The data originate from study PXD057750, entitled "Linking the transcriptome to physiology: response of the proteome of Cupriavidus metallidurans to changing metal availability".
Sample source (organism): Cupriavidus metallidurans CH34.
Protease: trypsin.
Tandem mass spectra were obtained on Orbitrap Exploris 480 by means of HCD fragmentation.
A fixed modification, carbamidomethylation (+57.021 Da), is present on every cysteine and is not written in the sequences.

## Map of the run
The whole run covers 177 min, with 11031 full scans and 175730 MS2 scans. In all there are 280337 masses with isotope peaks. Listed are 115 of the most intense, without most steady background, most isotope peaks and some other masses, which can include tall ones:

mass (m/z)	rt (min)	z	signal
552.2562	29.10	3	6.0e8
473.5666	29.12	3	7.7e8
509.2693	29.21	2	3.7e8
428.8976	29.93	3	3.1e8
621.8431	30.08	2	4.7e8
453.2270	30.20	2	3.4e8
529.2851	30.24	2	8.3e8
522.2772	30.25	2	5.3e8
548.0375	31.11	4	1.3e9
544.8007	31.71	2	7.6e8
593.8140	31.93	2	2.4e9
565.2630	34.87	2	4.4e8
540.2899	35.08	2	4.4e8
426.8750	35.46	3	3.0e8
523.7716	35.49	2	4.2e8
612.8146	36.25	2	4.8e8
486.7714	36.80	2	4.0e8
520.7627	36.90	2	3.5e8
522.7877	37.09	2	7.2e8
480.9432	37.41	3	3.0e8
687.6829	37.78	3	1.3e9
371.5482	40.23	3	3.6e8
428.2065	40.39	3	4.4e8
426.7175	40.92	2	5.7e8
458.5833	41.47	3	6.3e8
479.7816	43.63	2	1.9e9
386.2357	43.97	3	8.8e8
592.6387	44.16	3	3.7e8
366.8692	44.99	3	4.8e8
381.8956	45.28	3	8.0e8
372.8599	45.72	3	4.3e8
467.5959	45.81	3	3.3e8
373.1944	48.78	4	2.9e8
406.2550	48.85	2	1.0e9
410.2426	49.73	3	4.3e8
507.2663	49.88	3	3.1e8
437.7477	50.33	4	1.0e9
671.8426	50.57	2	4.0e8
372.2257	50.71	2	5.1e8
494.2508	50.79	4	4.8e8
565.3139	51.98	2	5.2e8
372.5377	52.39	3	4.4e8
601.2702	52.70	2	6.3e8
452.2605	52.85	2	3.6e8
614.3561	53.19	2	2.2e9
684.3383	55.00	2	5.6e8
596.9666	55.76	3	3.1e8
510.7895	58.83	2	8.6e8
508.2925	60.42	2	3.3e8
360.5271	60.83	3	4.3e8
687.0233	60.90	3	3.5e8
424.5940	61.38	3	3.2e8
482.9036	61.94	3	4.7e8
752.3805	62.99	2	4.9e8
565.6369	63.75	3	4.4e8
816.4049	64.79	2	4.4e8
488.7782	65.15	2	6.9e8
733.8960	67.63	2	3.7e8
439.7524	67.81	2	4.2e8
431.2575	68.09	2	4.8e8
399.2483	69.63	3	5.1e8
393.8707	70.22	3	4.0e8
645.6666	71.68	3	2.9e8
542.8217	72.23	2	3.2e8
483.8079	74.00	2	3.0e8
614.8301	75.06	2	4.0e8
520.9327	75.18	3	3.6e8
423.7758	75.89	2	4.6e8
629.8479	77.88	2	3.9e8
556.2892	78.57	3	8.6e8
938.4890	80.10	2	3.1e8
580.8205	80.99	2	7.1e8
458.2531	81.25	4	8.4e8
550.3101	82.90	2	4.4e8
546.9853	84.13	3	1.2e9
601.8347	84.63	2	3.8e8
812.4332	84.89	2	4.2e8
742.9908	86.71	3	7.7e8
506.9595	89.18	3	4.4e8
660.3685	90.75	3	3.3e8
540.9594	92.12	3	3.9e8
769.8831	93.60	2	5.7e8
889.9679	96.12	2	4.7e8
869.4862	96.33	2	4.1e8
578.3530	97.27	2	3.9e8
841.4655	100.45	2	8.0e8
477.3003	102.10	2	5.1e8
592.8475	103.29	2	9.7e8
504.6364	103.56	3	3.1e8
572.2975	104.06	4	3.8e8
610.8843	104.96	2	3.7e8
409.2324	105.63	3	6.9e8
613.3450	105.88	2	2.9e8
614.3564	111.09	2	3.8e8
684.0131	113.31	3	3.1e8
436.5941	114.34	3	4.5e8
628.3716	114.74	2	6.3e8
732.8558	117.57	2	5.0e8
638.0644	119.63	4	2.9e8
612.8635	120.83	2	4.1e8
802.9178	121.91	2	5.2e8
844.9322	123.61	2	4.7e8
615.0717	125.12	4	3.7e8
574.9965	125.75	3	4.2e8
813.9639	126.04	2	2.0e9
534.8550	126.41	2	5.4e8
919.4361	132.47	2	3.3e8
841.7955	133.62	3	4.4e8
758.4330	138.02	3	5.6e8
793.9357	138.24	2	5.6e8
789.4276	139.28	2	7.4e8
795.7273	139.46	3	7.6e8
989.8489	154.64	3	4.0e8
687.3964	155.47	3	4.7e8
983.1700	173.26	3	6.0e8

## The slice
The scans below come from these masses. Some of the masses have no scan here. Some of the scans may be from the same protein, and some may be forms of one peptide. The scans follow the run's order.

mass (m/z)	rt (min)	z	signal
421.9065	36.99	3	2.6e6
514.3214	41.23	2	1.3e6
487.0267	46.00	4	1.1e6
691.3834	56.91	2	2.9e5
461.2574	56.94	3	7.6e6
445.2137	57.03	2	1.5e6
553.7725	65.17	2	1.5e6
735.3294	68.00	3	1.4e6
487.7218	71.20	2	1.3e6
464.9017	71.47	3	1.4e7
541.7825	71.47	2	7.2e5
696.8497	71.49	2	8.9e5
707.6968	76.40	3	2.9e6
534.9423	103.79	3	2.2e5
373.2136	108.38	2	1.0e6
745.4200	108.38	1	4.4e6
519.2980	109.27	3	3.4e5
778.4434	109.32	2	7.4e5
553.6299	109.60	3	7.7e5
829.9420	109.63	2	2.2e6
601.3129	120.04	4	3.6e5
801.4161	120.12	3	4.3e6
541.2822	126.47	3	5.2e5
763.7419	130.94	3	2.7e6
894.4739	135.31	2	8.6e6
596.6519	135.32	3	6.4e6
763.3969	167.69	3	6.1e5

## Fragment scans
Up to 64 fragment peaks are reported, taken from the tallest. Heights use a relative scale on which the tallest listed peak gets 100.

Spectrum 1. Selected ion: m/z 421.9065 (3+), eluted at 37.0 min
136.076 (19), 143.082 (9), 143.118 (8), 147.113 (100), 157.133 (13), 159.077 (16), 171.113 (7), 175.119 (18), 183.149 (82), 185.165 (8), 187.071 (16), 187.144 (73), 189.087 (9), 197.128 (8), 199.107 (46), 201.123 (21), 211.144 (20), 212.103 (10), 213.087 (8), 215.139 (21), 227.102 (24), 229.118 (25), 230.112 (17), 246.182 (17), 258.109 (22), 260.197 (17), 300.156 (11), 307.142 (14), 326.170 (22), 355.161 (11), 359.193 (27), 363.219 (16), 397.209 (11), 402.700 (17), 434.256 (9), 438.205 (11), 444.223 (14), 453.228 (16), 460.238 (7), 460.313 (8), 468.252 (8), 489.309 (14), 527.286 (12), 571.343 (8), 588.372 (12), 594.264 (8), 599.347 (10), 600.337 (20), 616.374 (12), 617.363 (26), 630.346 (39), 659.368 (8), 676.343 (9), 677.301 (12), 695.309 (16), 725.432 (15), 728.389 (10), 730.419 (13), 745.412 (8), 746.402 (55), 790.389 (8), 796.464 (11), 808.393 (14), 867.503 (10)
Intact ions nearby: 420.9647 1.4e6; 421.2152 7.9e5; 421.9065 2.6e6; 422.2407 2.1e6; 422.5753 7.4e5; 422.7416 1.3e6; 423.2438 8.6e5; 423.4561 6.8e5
Assignment: PLDAAAHQTLVK
Probability correct: 99%
From: Uncharacterized protein (Rmet_5071, Q1LD44)
Identified fragments:
147.113  y1
246.182  y2
460.313  y4
588.372  y5
725.432  y6
363.219  y6 2+
796.464  y7
867.503  y8
434.256  y8 2+
527.286  y10 2+
211.144  b2
326.170  b3
397.209  b4
676.343  b7
402.700  b8 2+
453.228  b9 2+
571.343  y5-NH3
444.223  b9-H2O 2+
183.149  a2
258.109  int(DAA)
300.156  int(LDA)

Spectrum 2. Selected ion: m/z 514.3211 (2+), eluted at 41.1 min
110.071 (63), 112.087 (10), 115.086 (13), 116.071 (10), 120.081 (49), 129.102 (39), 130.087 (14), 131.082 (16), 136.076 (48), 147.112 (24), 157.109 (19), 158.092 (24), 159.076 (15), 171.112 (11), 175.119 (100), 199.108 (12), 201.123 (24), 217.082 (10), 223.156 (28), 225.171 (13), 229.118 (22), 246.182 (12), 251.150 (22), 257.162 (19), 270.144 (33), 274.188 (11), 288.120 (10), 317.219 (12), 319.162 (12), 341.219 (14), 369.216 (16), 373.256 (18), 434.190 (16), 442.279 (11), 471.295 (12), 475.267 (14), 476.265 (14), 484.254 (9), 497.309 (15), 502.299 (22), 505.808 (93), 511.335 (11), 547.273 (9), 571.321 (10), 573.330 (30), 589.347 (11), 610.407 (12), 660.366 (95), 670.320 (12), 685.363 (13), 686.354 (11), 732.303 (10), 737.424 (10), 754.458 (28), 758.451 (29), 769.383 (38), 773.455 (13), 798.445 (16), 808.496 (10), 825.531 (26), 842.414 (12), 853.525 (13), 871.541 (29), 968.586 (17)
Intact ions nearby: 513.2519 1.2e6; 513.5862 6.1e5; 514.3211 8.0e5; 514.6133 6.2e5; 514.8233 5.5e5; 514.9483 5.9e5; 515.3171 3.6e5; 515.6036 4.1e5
Assignment: RLGALVSGVR
Probability correct: 99%
From: Glycine--tRNA ligase beta subunit (glyS, Q1LR94)
Identified fragments:
175.119  y1
274.188  y2
758.451  y8
871.541  y9
511.335  b5
610.407  b6
754.458  b8
853.525  b9
157.109  y1-H2O
158.092  y1-NH3
257.162  y2-NH3
737.424  b8-NH3
369.216  b8-NH3 2+
825.531  a9
505.808  p-NH3 2+
341.219  int(GALV)
112.087  imm. R-NH3
Apparently also in the isolation window: VEINEVAPR/2 at m/z 513.78, with b2 229.118, y4 442.279, y5 571.321, y6 685.363, y7 798.445

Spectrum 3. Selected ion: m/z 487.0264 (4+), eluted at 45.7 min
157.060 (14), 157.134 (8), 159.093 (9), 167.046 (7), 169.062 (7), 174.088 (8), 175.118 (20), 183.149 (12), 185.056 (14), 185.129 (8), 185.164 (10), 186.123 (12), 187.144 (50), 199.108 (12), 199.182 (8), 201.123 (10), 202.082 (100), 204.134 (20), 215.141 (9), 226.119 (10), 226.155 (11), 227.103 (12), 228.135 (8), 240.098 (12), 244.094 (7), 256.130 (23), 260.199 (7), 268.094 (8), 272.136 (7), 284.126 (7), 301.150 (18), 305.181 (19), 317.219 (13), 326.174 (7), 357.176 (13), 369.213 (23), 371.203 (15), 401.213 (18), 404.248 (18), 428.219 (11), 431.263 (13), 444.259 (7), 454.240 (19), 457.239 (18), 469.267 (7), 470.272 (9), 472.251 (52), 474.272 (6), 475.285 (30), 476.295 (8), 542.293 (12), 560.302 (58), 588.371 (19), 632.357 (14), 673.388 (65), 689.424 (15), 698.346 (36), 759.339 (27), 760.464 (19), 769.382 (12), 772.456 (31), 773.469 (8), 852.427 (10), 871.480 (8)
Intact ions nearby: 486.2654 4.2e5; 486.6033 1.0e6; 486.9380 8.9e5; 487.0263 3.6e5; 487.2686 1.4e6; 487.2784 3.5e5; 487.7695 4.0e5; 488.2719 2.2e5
Assignment: NKVDPKPLDAAAHQTLVK
Probability correct: 60%
From: Uncharacterized protein (Rmet_5071, Q1LD44), if the peptide is right
Identified fragments:
588.371  y5
632.357  y12 2+
457.239  b4
228.135  b6 3+
226.119  b2-NH3
Apparently also in the isolation window: SNVIENLGK/2 at m/z 487.27, with b2 202.082, y2 204.134, b3 301.150, y3 317.219, y4 431.263, y5 560.302, y6 673.388, y7 772.456

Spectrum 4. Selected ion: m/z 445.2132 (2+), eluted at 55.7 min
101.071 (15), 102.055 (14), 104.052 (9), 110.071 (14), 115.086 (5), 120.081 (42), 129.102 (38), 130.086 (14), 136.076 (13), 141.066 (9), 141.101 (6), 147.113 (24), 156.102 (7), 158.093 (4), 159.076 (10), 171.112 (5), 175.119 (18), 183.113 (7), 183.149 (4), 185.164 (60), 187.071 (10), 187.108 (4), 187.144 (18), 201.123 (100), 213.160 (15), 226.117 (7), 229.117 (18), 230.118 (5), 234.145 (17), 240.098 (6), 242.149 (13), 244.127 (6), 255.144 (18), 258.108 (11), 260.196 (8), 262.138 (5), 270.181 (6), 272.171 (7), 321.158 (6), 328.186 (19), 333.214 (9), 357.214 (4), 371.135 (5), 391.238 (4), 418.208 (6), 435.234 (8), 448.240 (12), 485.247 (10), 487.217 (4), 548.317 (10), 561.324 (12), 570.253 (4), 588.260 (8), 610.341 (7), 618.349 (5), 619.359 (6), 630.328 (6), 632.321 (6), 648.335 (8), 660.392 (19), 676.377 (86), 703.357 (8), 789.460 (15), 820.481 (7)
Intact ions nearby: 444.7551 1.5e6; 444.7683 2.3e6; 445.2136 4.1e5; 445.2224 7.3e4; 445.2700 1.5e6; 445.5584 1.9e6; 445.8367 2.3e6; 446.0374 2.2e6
Assignment: ADAFFYR
Probability correct: 95%
From: Glycine--tRNA ligase beta subunit (glyS, Q1LR94)
Identified fragments:
175.119  y1
485.247  y3
632.321  y4
703.357  y5
187.071  b2
258.108  b3
158.093  y1-NH3
321.158  y2-NH3
240.098  b3-H2O
159.076  a2
120.081  imm. F
136.076  imm. Y
Apparently also in the isolation window: DIVIDVSK/2 at m/z 444.76, with y1 147.113, b2 229.117, y2 234.145, b3 328.186, y3 333.214, y4 448.240, y5 561.324, y6 660.392

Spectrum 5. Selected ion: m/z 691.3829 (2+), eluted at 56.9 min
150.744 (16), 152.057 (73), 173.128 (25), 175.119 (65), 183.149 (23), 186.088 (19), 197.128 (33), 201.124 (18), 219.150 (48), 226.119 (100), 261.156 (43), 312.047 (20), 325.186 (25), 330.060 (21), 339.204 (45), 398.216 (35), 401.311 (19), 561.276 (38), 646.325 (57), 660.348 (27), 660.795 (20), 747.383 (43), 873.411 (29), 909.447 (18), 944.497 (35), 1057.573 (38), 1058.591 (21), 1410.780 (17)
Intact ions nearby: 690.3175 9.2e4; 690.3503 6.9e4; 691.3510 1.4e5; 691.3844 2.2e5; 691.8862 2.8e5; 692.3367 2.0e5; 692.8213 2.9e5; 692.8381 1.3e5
Assignment: VPQLANVVYHNK
Probability correct: 99%
From: Glycine--tRNA ligase beta subunit (glyS, Q1LR94)
Identified fragments:
261.156  y2
398.216  y3
561.276  y4
660.348  y5
944.497  y8
1057.573  y9
197.128  b2
325.186  b3
339.204  int(PQL)

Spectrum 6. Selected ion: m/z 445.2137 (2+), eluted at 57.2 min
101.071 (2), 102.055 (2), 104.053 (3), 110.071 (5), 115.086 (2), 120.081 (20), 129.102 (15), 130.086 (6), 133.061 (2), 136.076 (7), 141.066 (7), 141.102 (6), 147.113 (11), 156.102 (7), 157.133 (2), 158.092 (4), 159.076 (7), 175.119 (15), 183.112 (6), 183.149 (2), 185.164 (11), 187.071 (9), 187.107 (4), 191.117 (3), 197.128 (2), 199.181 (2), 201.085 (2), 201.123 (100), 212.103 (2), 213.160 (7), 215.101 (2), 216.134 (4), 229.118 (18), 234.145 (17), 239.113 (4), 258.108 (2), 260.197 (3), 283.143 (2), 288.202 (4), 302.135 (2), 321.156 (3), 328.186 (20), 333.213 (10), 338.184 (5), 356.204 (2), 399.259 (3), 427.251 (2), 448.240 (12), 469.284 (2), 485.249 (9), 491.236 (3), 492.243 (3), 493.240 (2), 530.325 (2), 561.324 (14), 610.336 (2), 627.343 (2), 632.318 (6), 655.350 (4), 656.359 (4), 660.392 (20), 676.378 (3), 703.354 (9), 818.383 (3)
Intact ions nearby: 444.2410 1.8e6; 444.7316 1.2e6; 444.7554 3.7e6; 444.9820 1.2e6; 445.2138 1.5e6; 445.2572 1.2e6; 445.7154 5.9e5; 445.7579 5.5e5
The same precursor as scan 4, but 2 min later. Recurring here: that scan's b2, b3, y1, y3, y4 and y5.
Assignment: ADAFFYR
Probability correct: 99%
From: Glycine--tRNA ligase beta subunit (glyS, Q1LR94)
Identified fragments:
175.119  y1
338.184  y2
485.249  y3
632.318  y4
703.354  y5
818.383  y6
187.071  b2
258.108  b3
158.092  y1-NH3
321.156  y2-NH3
159.076  a2
120.081  imm. F
136.076  imm. Y
Apparently also in the isolation window: DIVIDVSK/2 at m/z 444.76, with y1 147.113, b2 229.118, y2 234.145, b3 328.186, y3 333.213, y4 448.240, y5 561.324, y6 660.392

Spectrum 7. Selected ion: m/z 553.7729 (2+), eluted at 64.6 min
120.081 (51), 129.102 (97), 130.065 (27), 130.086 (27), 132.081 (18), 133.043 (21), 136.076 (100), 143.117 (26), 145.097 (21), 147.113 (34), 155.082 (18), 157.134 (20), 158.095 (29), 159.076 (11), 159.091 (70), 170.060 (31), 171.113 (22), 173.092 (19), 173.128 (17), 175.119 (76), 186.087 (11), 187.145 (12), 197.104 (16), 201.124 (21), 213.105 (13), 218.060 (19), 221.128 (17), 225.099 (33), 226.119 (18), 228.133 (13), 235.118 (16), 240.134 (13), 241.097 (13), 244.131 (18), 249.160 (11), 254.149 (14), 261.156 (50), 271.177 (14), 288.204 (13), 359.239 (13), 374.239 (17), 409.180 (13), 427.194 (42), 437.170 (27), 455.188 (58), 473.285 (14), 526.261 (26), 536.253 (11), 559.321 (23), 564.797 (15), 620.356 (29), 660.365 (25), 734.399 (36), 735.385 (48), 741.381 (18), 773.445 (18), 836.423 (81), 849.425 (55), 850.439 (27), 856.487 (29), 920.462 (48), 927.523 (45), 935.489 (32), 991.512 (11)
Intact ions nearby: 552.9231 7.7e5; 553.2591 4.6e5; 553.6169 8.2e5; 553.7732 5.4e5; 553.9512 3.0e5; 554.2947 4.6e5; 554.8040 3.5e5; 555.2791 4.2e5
Assignment: WADGGFGQIR
Probability correct: 99%
From: Uncharacterized protein (Rmet_5071, Q1LD44)
Identified fragments:
175.119  y1
288.204  y2
473.285  y4
620.356  y5
734.399  y7
849.425  y8
920.462  y9
158.095  y1-NH3
271.177  y2-NH3
120.081  imm. F
159.091  imm. W

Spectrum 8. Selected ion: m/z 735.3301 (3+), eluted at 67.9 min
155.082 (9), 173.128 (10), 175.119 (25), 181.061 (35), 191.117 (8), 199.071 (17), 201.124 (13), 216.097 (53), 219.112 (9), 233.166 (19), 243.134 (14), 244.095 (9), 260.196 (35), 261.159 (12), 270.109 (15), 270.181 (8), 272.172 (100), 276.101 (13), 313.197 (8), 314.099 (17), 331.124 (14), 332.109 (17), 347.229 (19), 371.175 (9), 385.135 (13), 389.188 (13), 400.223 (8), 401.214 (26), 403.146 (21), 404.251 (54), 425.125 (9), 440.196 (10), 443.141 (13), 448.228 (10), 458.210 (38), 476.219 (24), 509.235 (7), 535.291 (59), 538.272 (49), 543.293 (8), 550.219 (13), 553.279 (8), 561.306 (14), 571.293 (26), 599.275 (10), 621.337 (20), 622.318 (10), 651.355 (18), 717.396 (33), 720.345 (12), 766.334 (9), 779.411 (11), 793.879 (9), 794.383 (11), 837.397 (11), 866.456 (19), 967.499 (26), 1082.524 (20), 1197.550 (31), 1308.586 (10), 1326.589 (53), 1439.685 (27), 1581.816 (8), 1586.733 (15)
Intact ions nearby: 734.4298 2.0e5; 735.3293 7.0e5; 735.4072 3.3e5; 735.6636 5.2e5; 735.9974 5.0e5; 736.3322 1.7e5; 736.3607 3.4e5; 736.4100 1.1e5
Assignment: SQDDTAFLEDDTSQIHEPR
Probability correct: 99%
From: Uncharacterized protein (Rmet_5071, Q1LD44)
Identified fragments:
175.119  y1
272.172  y2
401.214  y3
538.272  y4
651.355  y5
779.411  y6
866.456  y7
967.499  y8
1082.524  y9
1197.550  y10
599.275  y10 2+
1326.589  y11
1439.685  y12
720.345  y12 2+
1586.733  y13
793.879  y13 2+
216.097  b2
331.124  b3
1308.586  y11-H2O
199.071  b2-NH3
314.099  b3-NH3
191.117  int(AF-CO)
219.112  int(AF)
233.166  int(FL-CO)
243.134  int(LE)
244.095  int(QD)
261.159  int(FL)
332.109  int(DDT)
403.146  int(DDTA)
794.383  y13 2+ M+1

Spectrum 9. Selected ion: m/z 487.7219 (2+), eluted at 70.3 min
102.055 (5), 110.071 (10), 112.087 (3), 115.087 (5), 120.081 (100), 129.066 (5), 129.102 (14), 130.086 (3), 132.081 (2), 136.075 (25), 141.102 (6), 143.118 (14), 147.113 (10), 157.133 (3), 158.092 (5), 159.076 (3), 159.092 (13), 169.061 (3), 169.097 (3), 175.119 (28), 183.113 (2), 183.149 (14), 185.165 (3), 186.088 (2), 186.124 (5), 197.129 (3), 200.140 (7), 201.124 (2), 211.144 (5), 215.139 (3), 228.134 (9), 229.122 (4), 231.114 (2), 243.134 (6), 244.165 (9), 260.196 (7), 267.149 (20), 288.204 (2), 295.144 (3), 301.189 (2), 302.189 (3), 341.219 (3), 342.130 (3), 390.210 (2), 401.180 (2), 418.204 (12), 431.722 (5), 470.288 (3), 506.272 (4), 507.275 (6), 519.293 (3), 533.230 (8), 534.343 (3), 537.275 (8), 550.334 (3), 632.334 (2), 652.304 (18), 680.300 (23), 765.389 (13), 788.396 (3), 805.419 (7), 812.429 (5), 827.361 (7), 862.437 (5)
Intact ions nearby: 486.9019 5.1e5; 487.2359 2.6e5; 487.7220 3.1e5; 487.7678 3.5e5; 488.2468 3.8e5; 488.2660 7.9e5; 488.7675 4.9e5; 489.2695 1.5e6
Assignment: FFFDQDR
Probability correct: 98%
From: Glycine--tRNA ligase beta subunit (glyS, Q1LR94)
Identified fragments:
175.119  y1
418.204  y3
533.230  y4
680.300  y5
827.361  y6
295.144  b2
158.092  y1-NH3
401.180  y3-NH3
267.149  a2
112.087  imm. R-NH3
120.081  imm. F

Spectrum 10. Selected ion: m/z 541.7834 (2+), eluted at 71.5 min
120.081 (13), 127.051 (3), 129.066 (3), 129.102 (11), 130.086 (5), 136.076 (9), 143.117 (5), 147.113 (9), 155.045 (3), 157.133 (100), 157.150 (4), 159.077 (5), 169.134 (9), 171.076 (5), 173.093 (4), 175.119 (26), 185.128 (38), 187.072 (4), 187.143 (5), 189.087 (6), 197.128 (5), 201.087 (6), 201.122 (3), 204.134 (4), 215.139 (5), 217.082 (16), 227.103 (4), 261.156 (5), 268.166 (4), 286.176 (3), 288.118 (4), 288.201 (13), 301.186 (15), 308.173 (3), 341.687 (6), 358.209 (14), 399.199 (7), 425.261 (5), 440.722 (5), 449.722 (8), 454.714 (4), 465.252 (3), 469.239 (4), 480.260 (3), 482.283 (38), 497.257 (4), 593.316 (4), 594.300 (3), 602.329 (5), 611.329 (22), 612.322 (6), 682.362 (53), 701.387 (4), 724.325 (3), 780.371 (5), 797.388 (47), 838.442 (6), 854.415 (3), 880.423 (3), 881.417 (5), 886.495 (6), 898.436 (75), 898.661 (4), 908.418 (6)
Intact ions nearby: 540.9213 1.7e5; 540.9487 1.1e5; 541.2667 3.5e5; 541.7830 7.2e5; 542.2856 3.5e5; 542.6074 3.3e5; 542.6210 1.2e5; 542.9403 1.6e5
Assignment: ALTDAEGHLR
Probability correct: 99%
From: Glycine--tRNA ligase beta subunit (glyS, Q1LR94)
Identified fragments:
175.119  y1
288.201  y2
425.261  y3
482.283  y4
611.329  y5
682.362  y6
341.687  y6 2+
797.388  y7
399.199  y7 2+
898.436  y8
449.722  y8 2+
185.128  b2
286.176  b3
465.252  y4-NH3
593.316  y5-H2O
594.300  y5-NH3
880.423  y8-H2O
881.417  y8-NH3
497.257  y9-H2O 2+
268.166  b3-H2O
157.133  a2
159.077  int(DA-CO)
173.093  int(AE-CO)
187.072  int(DA)
187.143  int(LT-CO)
189.087  int(TD-CO)
197.128  int(LT-H2O)
201.087  int(AE)
215.139  int(LT)
217.082  int(TD)
288.118  int(TDA)
308.173  int(GHL)

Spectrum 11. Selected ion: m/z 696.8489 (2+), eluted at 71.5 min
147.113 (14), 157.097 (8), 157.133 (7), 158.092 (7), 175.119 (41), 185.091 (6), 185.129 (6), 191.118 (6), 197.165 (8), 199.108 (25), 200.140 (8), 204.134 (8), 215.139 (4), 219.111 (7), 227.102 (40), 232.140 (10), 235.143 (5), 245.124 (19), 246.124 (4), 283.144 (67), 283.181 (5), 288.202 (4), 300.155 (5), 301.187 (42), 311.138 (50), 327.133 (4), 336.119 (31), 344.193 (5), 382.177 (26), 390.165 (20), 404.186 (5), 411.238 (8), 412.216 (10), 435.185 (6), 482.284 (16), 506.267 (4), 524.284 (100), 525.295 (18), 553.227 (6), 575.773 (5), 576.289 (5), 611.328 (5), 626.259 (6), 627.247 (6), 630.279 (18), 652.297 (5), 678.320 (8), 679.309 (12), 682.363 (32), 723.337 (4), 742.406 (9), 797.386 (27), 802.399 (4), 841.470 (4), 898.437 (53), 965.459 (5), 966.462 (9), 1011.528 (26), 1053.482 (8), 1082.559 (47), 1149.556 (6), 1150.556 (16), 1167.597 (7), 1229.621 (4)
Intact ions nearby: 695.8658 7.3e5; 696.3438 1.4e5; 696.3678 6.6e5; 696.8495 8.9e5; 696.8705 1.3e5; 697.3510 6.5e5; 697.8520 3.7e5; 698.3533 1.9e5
Against scan 10, the neutral mass is about 310.13 Da heavier. The two peak together, so the shorter may have broken off the longer in the ion source. The peaks in common include that scan's y1, y2, y4, y5, y6, y7 and y8.
Assignment: YFALTDAEGHLR
Probability correct: 99%
From: Glycine--tRNA ligase beta subunit (glyS, Q1LR94)
Identified fragments:
175.119  y1
288.202  y2
482.284  y4
611.328  y5
682.363  y6
797.386  y7
898.437  y8
1011.528  y9
506.267  y9 2+
1082.559  y10
1229.621  y11
311.138  b2
382.177  b3
158.092  y1-NH3
283.144  a2
157.133  int(AL-CO)
185.129  int(AL)
191.118  int(FA-CO)
215.139  int(LT)
219.111  int(FA)

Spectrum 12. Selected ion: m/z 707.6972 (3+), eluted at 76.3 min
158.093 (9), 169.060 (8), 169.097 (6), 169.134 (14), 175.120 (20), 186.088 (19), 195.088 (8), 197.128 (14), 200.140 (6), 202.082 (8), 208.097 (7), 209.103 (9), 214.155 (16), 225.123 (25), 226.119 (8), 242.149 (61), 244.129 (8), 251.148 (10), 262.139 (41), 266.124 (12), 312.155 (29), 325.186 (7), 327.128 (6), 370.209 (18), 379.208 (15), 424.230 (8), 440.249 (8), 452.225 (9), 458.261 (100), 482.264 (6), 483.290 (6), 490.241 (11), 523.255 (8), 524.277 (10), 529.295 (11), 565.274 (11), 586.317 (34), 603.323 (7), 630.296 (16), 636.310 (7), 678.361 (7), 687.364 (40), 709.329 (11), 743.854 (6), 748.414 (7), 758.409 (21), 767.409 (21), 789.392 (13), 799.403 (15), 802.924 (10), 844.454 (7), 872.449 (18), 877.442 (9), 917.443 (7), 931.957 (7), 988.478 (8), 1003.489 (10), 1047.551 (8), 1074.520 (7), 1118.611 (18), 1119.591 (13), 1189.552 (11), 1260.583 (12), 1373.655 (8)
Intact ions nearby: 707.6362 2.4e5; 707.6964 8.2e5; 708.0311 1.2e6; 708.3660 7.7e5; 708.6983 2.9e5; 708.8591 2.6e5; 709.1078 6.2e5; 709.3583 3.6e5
Assignment: LQQIAGHLADAMNATGAPVDK
Probability correct: 99%
From: Glycine--tRNA ligase beta subunit (glyS, Q1LR94)
Identified fragments:
262.139  y2
458.261  y4
529.295  y5
586.317  y6
687.364  y7
758.409  y8
872.449  y9
1003.489  y10
1074.520  y11
1189.552  y12
1260.583  y13
1373.655  y14
242.149  b2
370.209  b3
483.290  b4
748.414  b7
1047.551  b10
524.277  b10 2+
1118.611  b11
244.129  y2-H2O
440.249  y4-H2O
931.957  y19-NH3 2+
225.123  b2-NH3
844.454  b8-NH3
214.155  a2
158.093  int(NA-CO)
169.097  int(AP)
169.134  int(PV-CO)
186.088  int(NA)
195.088  int(GH)
197.128  int(PV)
226.119  int(GAP)
251.148  int(HL)
266.124  int(AGH)
312.155  int(PVD)
325.186  int(GAPV)
379.208  int(IAGH)

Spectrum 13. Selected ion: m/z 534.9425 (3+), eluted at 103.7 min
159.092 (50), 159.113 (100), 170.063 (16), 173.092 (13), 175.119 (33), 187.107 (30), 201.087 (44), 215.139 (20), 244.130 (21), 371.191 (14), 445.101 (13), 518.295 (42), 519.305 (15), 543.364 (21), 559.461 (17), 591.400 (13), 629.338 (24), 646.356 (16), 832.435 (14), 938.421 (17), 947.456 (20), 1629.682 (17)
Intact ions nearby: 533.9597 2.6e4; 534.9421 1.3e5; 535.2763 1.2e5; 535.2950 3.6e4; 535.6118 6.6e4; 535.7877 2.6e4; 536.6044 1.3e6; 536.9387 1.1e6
Assignment: SVGVAEIDWQTLER
Probability correct: 99%
From: Glycine--tRNA ligase beta subunit (glyS, Q1LR94)
Identified fragments:
175.119  y1
518.295  y4
646.356  y5
832.435  y6
947.456  y7
187.107  b2
244.130  b3
159.113  a2
173.092  int(AE-CO)
201.087  int(AE)
215.139  int(TL)
159.092  imm. W

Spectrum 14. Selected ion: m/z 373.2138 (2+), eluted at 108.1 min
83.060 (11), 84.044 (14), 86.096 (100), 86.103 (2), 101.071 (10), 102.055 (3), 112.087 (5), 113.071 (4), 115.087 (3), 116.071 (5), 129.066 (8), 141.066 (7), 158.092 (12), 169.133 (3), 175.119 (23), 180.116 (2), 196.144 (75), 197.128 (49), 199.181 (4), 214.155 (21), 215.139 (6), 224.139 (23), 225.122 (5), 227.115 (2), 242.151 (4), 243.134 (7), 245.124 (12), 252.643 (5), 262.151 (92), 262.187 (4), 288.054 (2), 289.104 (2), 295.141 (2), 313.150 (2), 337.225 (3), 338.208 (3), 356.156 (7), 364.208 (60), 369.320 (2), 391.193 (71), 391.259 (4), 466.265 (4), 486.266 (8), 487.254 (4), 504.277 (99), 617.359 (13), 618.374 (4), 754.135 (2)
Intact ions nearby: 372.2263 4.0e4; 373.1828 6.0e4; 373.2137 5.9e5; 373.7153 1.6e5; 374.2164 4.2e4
Assignment: AGLLESR
Probability correct: 98%
From: Glycine--tRNA ligase beta subunit (glyS, Q1LR94)
Identified fragments:
175.119  y1
262.151  y2
391.193  y3
504.277  y4
252.643  y4 2+
617.359  y5
129.066  b2
242.151  b3
158.092  y1-NH3
245.124  y2-NH3
486.266  y4-H2O
487.254  y4-NH3
224.139  b3-H2O
337.225  b4-H2O
466.265  b5-H2O
101.071  a2
214.155  a3
364.208  p-H2O 2+
215.139  int(LE-CO)
225.122  int(LE-H2O)
243.134  int(LE)
84.044  imm. E-H2O
86.096  imm. L/I
102.055  imm. E
112.087  imm. R-NH3

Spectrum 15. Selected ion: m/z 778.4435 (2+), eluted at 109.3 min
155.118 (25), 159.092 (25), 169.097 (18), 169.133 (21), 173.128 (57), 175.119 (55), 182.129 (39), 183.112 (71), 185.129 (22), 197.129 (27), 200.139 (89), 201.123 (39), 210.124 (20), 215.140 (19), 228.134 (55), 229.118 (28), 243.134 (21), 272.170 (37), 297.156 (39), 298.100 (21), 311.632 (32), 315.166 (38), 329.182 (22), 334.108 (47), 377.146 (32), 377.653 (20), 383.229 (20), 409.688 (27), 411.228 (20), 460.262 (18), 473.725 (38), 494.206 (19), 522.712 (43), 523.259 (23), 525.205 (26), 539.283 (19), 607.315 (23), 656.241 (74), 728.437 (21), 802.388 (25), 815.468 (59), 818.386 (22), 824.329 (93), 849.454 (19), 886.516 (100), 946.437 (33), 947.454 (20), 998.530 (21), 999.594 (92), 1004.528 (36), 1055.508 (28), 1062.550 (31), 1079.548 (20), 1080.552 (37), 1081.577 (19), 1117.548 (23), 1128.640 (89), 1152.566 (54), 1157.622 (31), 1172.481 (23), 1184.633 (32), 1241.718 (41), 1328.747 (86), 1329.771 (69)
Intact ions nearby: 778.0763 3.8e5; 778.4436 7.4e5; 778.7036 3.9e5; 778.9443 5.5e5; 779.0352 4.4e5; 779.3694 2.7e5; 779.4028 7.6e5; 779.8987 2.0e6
Assignment: QVSIEIASQLVNVR
Probability correct: 99%
From: Uncharacterized protein (Rmet_5071, Q1LD44)
Identified fragments:
175.119  y1
728.437  y6
815.468  y7
886.516  y8
999.594  y9
1128.640  y10
1241.718  y11
1328.747  y12
228.134  b2
315.166  b3
210.124  b2-H2O
297.156  b3-H2O
411.228  b4-NH3
539.283  b5-H2O
200.139  a2
329.182  int(SQL)
Apparently also in the isolation window: MSDAPSDFVDTMLK/2 at m/z 778.85, with b3 334.108, y5 607.315, y9 1055.508, y10 1152.566

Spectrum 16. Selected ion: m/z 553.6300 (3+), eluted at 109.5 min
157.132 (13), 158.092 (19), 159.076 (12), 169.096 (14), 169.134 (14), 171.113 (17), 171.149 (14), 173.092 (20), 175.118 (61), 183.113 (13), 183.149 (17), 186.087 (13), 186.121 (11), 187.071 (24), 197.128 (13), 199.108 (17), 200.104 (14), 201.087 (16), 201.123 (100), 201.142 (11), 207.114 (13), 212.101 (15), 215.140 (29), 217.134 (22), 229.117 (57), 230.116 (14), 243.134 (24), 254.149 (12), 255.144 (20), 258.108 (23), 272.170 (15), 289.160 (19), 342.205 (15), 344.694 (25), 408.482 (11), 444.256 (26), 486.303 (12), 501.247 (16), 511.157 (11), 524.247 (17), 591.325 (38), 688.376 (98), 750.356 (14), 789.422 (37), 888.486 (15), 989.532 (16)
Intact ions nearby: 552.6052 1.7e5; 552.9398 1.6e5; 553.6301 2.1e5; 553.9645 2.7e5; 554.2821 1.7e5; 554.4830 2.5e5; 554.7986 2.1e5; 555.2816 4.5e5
Assignment: DLLEAGATVTPFATPR
Probability correct: 99%
From: Glycine--tRNA ligase beta subunit (glyS, Q1LR94)
Identified fragments:
175.118  y1
272.170  y2
444.256  y4
591.325  y5
688.376  y6
344.694  y6 2+
789.422  y7
888.486  y8
989.532  y9
229.117  b2
342.205  b3
158.092  y1-NH3
255.144  y2-NH3
201.123  a2
171.113  int(TP-CO)
173.092  int(AT)
199.108  int(TP)
200.104  int(AGA)
201.087  int(EA)
215.140  int(LE-CO)
243.134  int(LE)
258.108  int(EAG)

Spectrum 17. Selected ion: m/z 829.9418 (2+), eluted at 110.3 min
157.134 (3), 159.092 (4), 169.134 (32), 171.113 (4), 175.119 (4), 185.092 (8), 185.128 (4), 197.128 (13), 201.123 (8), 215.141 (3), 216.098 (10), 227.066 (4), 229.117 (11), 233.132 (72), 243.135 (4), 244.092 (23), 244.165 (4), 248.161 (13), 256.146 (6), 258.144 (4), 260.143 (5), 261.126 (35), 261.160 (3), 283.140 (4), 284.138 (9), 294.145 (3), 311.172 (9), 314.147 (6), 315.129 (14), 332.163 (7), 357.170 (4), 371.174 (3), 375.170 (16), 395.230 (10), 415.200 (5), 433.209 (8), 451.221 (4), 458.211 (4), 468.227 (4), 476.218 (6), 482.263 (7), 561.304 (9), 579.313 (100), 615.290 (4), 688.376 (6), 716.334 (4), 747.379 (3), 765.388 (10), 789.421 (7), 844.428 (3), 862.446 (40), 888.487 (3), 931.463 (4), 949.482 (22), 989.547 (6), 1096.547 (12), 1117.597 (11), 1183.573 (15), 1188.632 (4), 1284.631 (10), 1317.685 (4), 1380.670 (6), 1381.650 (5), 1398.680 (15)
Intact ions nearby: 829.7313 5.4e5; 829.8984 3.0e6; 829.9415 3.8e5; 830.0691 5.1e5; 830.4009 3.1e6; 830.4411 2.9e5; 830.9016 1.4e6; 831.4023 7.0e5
Same neutral mass as scan 16, at another charge. Shared peaks include that scan's b2, y1, y6, y7, y8 and y9.
Assignment: DLLEAGATVTPFATPR
Probability correct: 90%
From: Glycine--tRNA ligase beta subunit (glyS, Q1LR94)
Identified fragments:
175.119  y1
688.376  y6
789.421  y7
888.487  y8
989.547  y9
1117.597  y11
1188.632  y12
1317.685  y13
229.117  b2
201.123  a2
Apparently also in the isolation window: M[Oxidation]LNTSFSPWPSFTK/2 at m/z 829.90, with y2 248.161, b2 261.126, b3 375.170, y3 395.230, b4 476.218, y4 482.263, y5 579.313, y6 765.388, y7 862.446, y8 949.482, y9 1096.547, y10 1183.573, y11 1284.631

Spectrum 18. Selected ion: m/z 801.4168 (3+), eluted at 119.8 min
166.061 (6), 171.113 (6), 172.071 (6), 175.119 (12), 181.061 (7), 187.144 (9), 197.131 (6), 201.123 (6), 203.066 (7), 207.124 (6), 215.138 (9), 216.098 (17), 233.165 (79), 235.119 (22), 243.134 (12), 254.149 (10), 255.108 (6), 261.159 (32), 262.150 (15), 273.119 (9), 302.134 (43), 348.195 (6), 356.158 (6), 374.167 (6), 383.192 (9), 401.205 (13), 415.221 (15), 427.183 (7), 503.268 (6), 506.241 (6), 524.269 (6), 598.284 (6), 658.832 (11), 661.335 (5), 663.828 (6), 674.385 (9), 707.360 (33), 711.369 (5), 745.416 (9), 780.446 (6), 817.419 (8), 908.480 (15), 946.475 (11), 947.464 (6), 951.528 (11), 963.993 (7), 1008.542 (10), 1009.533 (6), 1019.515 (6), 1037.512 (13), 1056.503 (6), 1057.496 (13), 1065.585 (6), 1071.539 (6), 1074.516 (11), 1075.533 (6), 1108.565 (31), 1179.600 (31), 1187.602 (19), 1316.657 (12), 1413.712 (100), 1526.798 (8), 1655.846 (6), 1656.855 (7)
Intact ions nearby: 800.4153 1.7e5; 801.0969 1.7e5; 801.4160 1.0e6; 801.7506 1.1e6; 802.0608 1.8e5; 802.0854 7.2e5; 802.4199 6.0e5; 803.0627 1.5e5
Assignment: FLSQGTIEIPHAAEYAGLLESR
Probability correct: 99%
From: Glycine--tRNA ligase beta subunit (glyS, Q1LR94)
Identified fragments:
175.119  y1
262.150  y2
674.385  y6
745.416  y7
908.480  y8
1037.512  y9
1108.565  y10
1179.600  y11
1316.657  y12
658.832  y12 2+
1413.712  y13
707.360  y13 2+
1526.798  y14
1655.846  y15
963.993  y18 2+
1071.539  y20 2+
261.159  b2
348.195  b3
374.167  y3-NH3
1019.515  y9-H2O
233.165  a2
171.113  int(GL)
187.144  int(TI-CO)
201.123  int(LS)
207.124  int(PH-CO)
215.138  int(TI)
216.098  int(SQ)
235.119  int(PH)
243.134  int(IE)
255.108  int(SQG-H2O)
273.119  int(SQG)
401.205  int(GTIE)
1656.855  y15 M+1

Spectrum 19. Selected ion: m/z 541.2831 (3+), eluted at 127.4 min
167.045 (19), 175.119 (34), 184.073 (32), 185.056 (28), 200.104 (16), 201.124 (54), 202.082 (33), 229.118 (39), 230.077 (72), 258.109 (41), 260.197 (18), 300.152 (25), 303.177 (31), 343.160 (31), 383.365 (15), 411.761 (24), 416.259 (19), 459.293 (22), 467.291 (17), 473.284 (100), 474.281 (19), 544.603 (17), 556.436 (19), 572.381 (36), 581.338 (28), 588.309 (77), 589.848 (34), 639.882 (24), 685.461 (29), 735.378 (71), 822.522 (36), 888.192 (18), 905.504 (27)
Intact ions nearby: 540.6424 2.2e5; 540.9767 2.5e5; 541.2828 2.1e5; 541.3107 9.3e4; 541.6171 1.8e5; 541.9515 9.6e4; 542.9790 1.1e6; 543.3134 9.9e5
Assignment: LGEAFAQGLFDGLGAR
Probability correct: 90%
From: Glycine--tRNA ligase beta subunit (glyS, Q1LR94)
Identified fragments:
175.119  y1
303.177  y3
416.259  y4
473.284  y5
588.309  y6
735.378  y7
300.152  b3
258.109  int(GEA)
Apparently also in the isolation window: NDLVEVQHLLAQLK/3 at m/z 540.64, with b2 230.077, y2 260.197, b3 343.160, y4 459.293, y6 685.461, y7 822.522

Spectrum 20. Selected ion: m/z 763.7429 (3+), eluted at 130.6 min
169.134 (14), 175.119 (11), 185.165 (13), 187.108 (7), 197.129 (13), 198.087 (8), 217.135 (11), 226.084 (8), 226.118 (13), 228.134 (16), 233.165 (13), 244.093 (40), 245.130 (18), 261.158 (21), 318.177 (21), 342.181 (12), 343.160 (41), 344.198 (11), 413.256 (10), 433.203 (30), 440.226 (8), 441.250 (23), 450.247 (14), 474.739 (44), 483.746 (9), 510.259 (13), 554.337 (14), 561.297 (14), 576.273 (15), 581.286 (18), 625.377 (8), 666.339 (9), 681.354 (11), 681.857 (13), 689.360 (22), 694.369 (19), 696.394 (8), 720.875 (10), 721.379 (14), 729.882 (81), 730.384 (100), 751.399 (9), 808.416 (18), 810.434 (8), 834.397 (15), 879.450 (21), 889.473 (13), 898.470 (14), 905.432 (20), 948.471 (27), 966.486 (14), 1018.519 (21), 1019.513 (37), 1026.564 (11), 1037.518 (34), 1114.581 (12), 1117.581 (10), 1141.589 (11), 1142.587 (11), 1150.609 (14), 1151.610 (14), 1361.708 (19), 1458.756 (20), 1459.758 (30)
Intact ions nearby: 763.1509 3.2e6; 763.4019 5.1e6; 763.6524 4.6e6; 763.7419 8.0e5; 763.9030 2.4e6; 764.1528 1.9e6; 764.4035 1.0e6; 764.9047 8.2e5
Assignment: FLIVSNLATDTPQSIITGNER
Probability correct: 90%
From: Glycine--tRNA ligase beta subunit (glyS, Q1LR94)
Identified fragments:
175.119  y1
576.273  y5
689.360  y6
889.473  y8
1114.581  y10
808.416  y15 2+
261.158  b2
233.165  a2

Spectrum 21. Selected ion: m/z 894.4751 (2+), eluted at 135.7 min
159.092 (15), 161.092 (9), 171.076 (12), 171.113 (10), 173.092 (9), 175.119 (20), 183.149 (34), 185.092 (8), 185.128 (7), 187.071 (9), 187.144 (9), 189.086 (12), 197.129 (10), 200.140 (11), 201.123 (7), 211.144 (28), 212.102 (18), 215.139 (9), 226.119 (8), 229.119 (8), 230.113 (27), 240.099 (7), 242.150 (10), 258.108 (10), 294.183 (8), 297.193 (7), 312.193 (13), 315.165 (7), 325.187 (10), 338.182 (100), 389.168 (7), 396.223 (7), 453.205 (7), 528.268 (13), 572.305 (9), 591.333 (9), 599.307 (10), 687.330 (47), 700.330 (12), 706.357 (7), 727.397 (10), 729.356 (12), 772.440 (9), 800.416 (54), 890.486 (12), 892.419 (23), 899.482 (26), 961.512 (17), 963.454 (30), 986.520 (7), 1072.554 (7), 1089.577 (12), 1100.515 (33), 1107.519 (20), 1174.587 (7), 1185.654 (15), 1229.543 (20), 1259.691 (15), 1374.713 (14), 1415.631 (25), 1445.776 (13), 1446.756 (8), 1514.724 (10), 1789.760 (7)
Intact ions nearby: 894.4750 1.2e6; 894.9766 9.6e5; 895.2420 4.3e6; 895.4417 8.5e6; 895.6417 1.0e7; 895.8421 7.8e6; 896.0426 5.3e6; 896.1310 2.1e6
Assignment: GATLADGLQAALDETLTK
Probability correct: 99%
From: Glycine--tRNA ligase beta subunit (glyS, Q1LR94)
Identified fragments:
591.333  y5
706.357  y6
890.486  y8
961.512  y9
1089.577  y10
1259.691  y12
1374.713  y13
1445.776  y14
230.113  b3
1072.554  y10-NH3
1185.654  y11-NH3
212.102  b3-H2O
325.187  b4-H2O
396.223  b5-H2O
Apparently also in the isolation window: KADGSLDLVSTSNAATPLTTDAKPLLTCDVWEHAYYIDYR/5 at m/z 895.04, with y1 175.119, b2 200.140, b3 315.165, y2 338.182, y3 453.205, b6 572.305, b7 687.330, y5 729.356, b8 800.416, y6 892.419, b9 899.482, y7 963.454, b10 986.520, y8 1100.515, b12 1174.587, y10 1415.631, y13 1789.760

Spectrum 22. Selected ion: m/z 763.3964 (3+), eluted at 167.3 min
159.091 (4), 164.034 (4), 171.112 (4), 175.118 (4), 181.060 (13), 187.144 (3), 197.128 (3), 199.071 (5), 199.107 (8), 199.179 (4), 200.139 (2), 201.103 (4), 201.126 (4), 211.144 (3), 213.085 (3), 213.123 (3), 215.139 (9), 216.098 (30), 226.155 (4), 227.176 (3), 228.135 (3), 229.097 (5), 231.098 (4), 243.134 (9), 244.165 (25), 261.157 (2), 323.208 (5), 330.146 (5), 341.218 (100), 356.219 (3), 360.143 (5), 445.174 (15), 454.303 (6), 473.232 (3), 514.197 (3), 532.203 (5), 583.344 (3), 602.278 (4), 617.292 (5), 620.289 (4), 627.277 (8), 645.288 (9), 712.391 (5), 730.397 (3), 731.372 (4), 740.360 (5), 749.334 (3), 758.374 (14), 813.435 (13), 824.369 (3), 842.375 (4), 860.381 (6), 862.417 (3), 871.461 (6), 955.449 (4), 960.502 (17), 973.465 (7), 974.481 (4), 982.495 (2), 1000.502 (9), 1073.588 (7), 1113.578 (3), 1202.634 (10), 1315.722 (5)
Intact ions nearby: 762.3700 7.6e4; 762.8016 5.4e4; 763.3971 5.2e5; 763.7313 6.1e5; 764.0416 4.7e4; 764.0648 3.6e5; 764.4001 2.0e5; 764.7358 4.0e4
Assignment: SQPMTDSLLIELFTEELPPK
Probability correct: 99%
From: Glycine--tRNA ligase beta subunit (glyS, Q1LR94)
Identified fragments:
244.165  y2
341.218  y3
171.112  y3 2+
454.303  y4
583.344  y5
712.391  y6
813.435  y7
960.502  y8
1073.588  y9
1202.634  y10
1315.722  y11
216.098  b2
860.381  b8
973.465  b9
226.155  y2-H2O
323.208  y3-H2O
199.071  b2-NH3
842.375  b8-H2O
955.449  b9-H2O
199.179  int(LL-CO)
211.144  int(LP)
213.085  int(TE-H2O)
215.139  int(IE-CO)
227.176  int(LL)
231.098  int(TE)
243.134  int(IE)
261.157  int(LF)
330.146  int(PMT)
356.219  int(LIE)
360.143  int(TEE)
445.174  int(PMTD)
532.203  int(PMTDS)
645.288  int(PMTDSL)

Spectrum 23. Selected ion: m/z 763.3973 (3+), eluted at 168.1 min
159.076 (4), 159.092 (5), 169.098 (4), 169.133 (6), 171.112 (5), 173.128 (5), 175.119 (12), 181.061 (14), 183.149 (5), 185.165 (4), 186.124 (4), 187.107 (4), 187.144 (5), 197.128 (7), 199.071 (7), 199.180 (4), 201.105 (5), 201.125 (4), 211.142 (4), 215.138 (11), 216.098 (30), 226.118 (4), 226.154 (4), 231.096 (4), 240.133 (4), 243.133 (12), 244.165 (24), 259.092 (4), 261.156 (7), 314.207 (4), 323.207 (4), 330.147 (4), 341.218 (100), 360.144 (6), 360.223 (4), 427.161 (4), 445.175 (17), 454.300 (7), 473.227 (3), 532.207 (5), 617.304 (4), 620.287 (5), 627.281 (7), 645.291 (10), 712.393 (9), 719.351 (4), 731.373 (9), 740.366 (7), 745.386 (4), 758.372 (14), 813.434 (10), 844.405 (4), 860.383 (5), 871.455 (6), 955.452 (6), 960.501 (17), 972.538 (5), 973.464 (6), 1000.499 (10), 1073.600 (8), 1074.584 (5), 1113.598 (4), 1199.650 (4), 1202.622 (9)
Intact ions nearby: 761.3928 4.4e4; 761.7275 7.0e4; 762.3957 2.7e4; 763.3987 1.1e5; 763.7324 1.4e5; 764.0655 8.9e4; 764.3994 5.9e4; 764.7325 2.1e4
Same precursor as scan 22. Recurring here: that scan's y2, y3, y3 2+, y4, y6, y7, y8 and y10.
Assignment: SQPMTDSLLIELFTEELPPK
Probability correct: 99%
From: Glycine--tRNA ligase beta subunit (glyS, Q1LR94)
Identified fragments:
244.165  y2
341.218  y3
171.112  y3 2+
454.300  y4
712.393  y6
813.434  y7
960.501  y8
1202.622  y10
216.098  b2
860.383  b8
973.464  b9
226.154  y2-H2O
323.207  y3-H2O
199.071  b2-NH3
427.161  b4-NH3
955.452  b9-H2O
173.128  int(SL-CO)
183.149  int(LP-CO)
201.125  int(SL)
211.142  int(LP)
215.138  int(IE-CO)
226.118  int(QP)
231.096  int(TE)
243.133  int(IE)
259.092  int(EE)
314.207  int(SLL)
330.147  int(PMT)
445.175  int(PMTD)
532.207  int(PMTDS)
645.291  int(PMTDSL)

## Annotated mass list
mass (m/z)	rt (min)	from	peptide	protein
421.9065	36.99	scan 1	PLDAAAHQTLVK	Uncharacterized protein (Q1LD44)
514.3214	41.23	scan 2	RLGALVSGVR	glyS
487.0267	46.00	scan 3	NKVDPKPLDAAAHQTLVK (uncertain)	Uncharacterized protein (Q1LD44), if the peptide is right
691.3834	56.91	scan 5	VPQLANVVYHNK	glyS
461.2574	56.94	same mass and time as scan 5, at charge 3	VPQLANVVYHNK	glyS
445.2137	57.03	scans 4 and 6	ADAFFYR	glyS
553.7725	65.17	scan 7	WADGGFGQIR	Uncharacterized protein (Q1LD44)
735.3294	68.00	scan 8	SQDDTAFLEDDTSQIHEPR	Uncharacterized protein (Q1LD44)
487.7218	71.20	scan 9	FFFDQDR	glyS
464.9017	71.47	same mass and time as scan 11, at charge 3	YFALTDAEGHLR	glyS
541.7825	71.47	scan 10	ALTDAEGHLR	glyS
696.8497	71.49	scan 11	YFALTDAEGHLR	glyS
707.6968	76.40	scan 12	LQQIAGHLADAMNATGAPVDK	glyS
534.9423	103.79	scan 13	SVGVAEIDWQTLER	glyS
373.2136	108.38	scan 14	AGLLESR	glyS
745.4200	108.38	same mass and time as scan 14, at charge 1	AGLLESR	glyS
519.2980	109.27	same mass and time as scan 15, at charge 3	QVSIEIASQLVNVR	Uncharacterized protein (Q1LD44)
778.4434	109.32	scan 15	QVSIEIASQLVNVR	Uncharacterized protein (Q1LD44)
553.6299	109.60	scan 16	DLLEAGATVTPFATPR	glyS
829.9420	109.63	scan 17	DLLEAGATVTPFATPR	glyS
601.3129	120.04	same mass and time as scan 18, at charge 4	FLSQGTIEIPHAAEYAGLLESR	glyS
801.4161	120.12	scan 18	FLSQGTIEIPHAAEYAGLLESR	glyS
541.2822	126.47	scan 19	LGEAFAQGLFDGLGAR	glyS
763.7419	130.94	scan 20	FLIVSNLATDTPQSIITGNER	glyS
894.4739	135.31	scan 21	GATLADGLQAALDETLTK	glyS
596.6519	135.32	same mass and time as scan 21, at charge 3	GATLADGLQAALDETLTK	glyS
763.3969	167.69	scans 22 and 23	SQPMTDSLLIELFTEELPPK	glyS

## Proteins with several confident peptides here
- Scans 1, 7, 8 and 15: 4 peptides of Uncharacterized protein (Rmet_5071, Q1LD44). These scans cover residues 2-20, 69-80, 100-113 and 156-165 of its 166 residues. Scan 3 may belong here too.
- Scans 2, 4, 5, 6, 9, 10, 11, 12, 13, 14, 16, 17, 18, 19, 20, 21, 22 and 23: 15 peptides of Glycine--tRNA ligase beta subunit (glyS, Q1LR94). These scans cover residues 2-21, 26-67, 106-119, 125-131, 136-153, 206-227, 300-311, 314-334, 345-351, 359-370 and 381-401 of its 707 residues.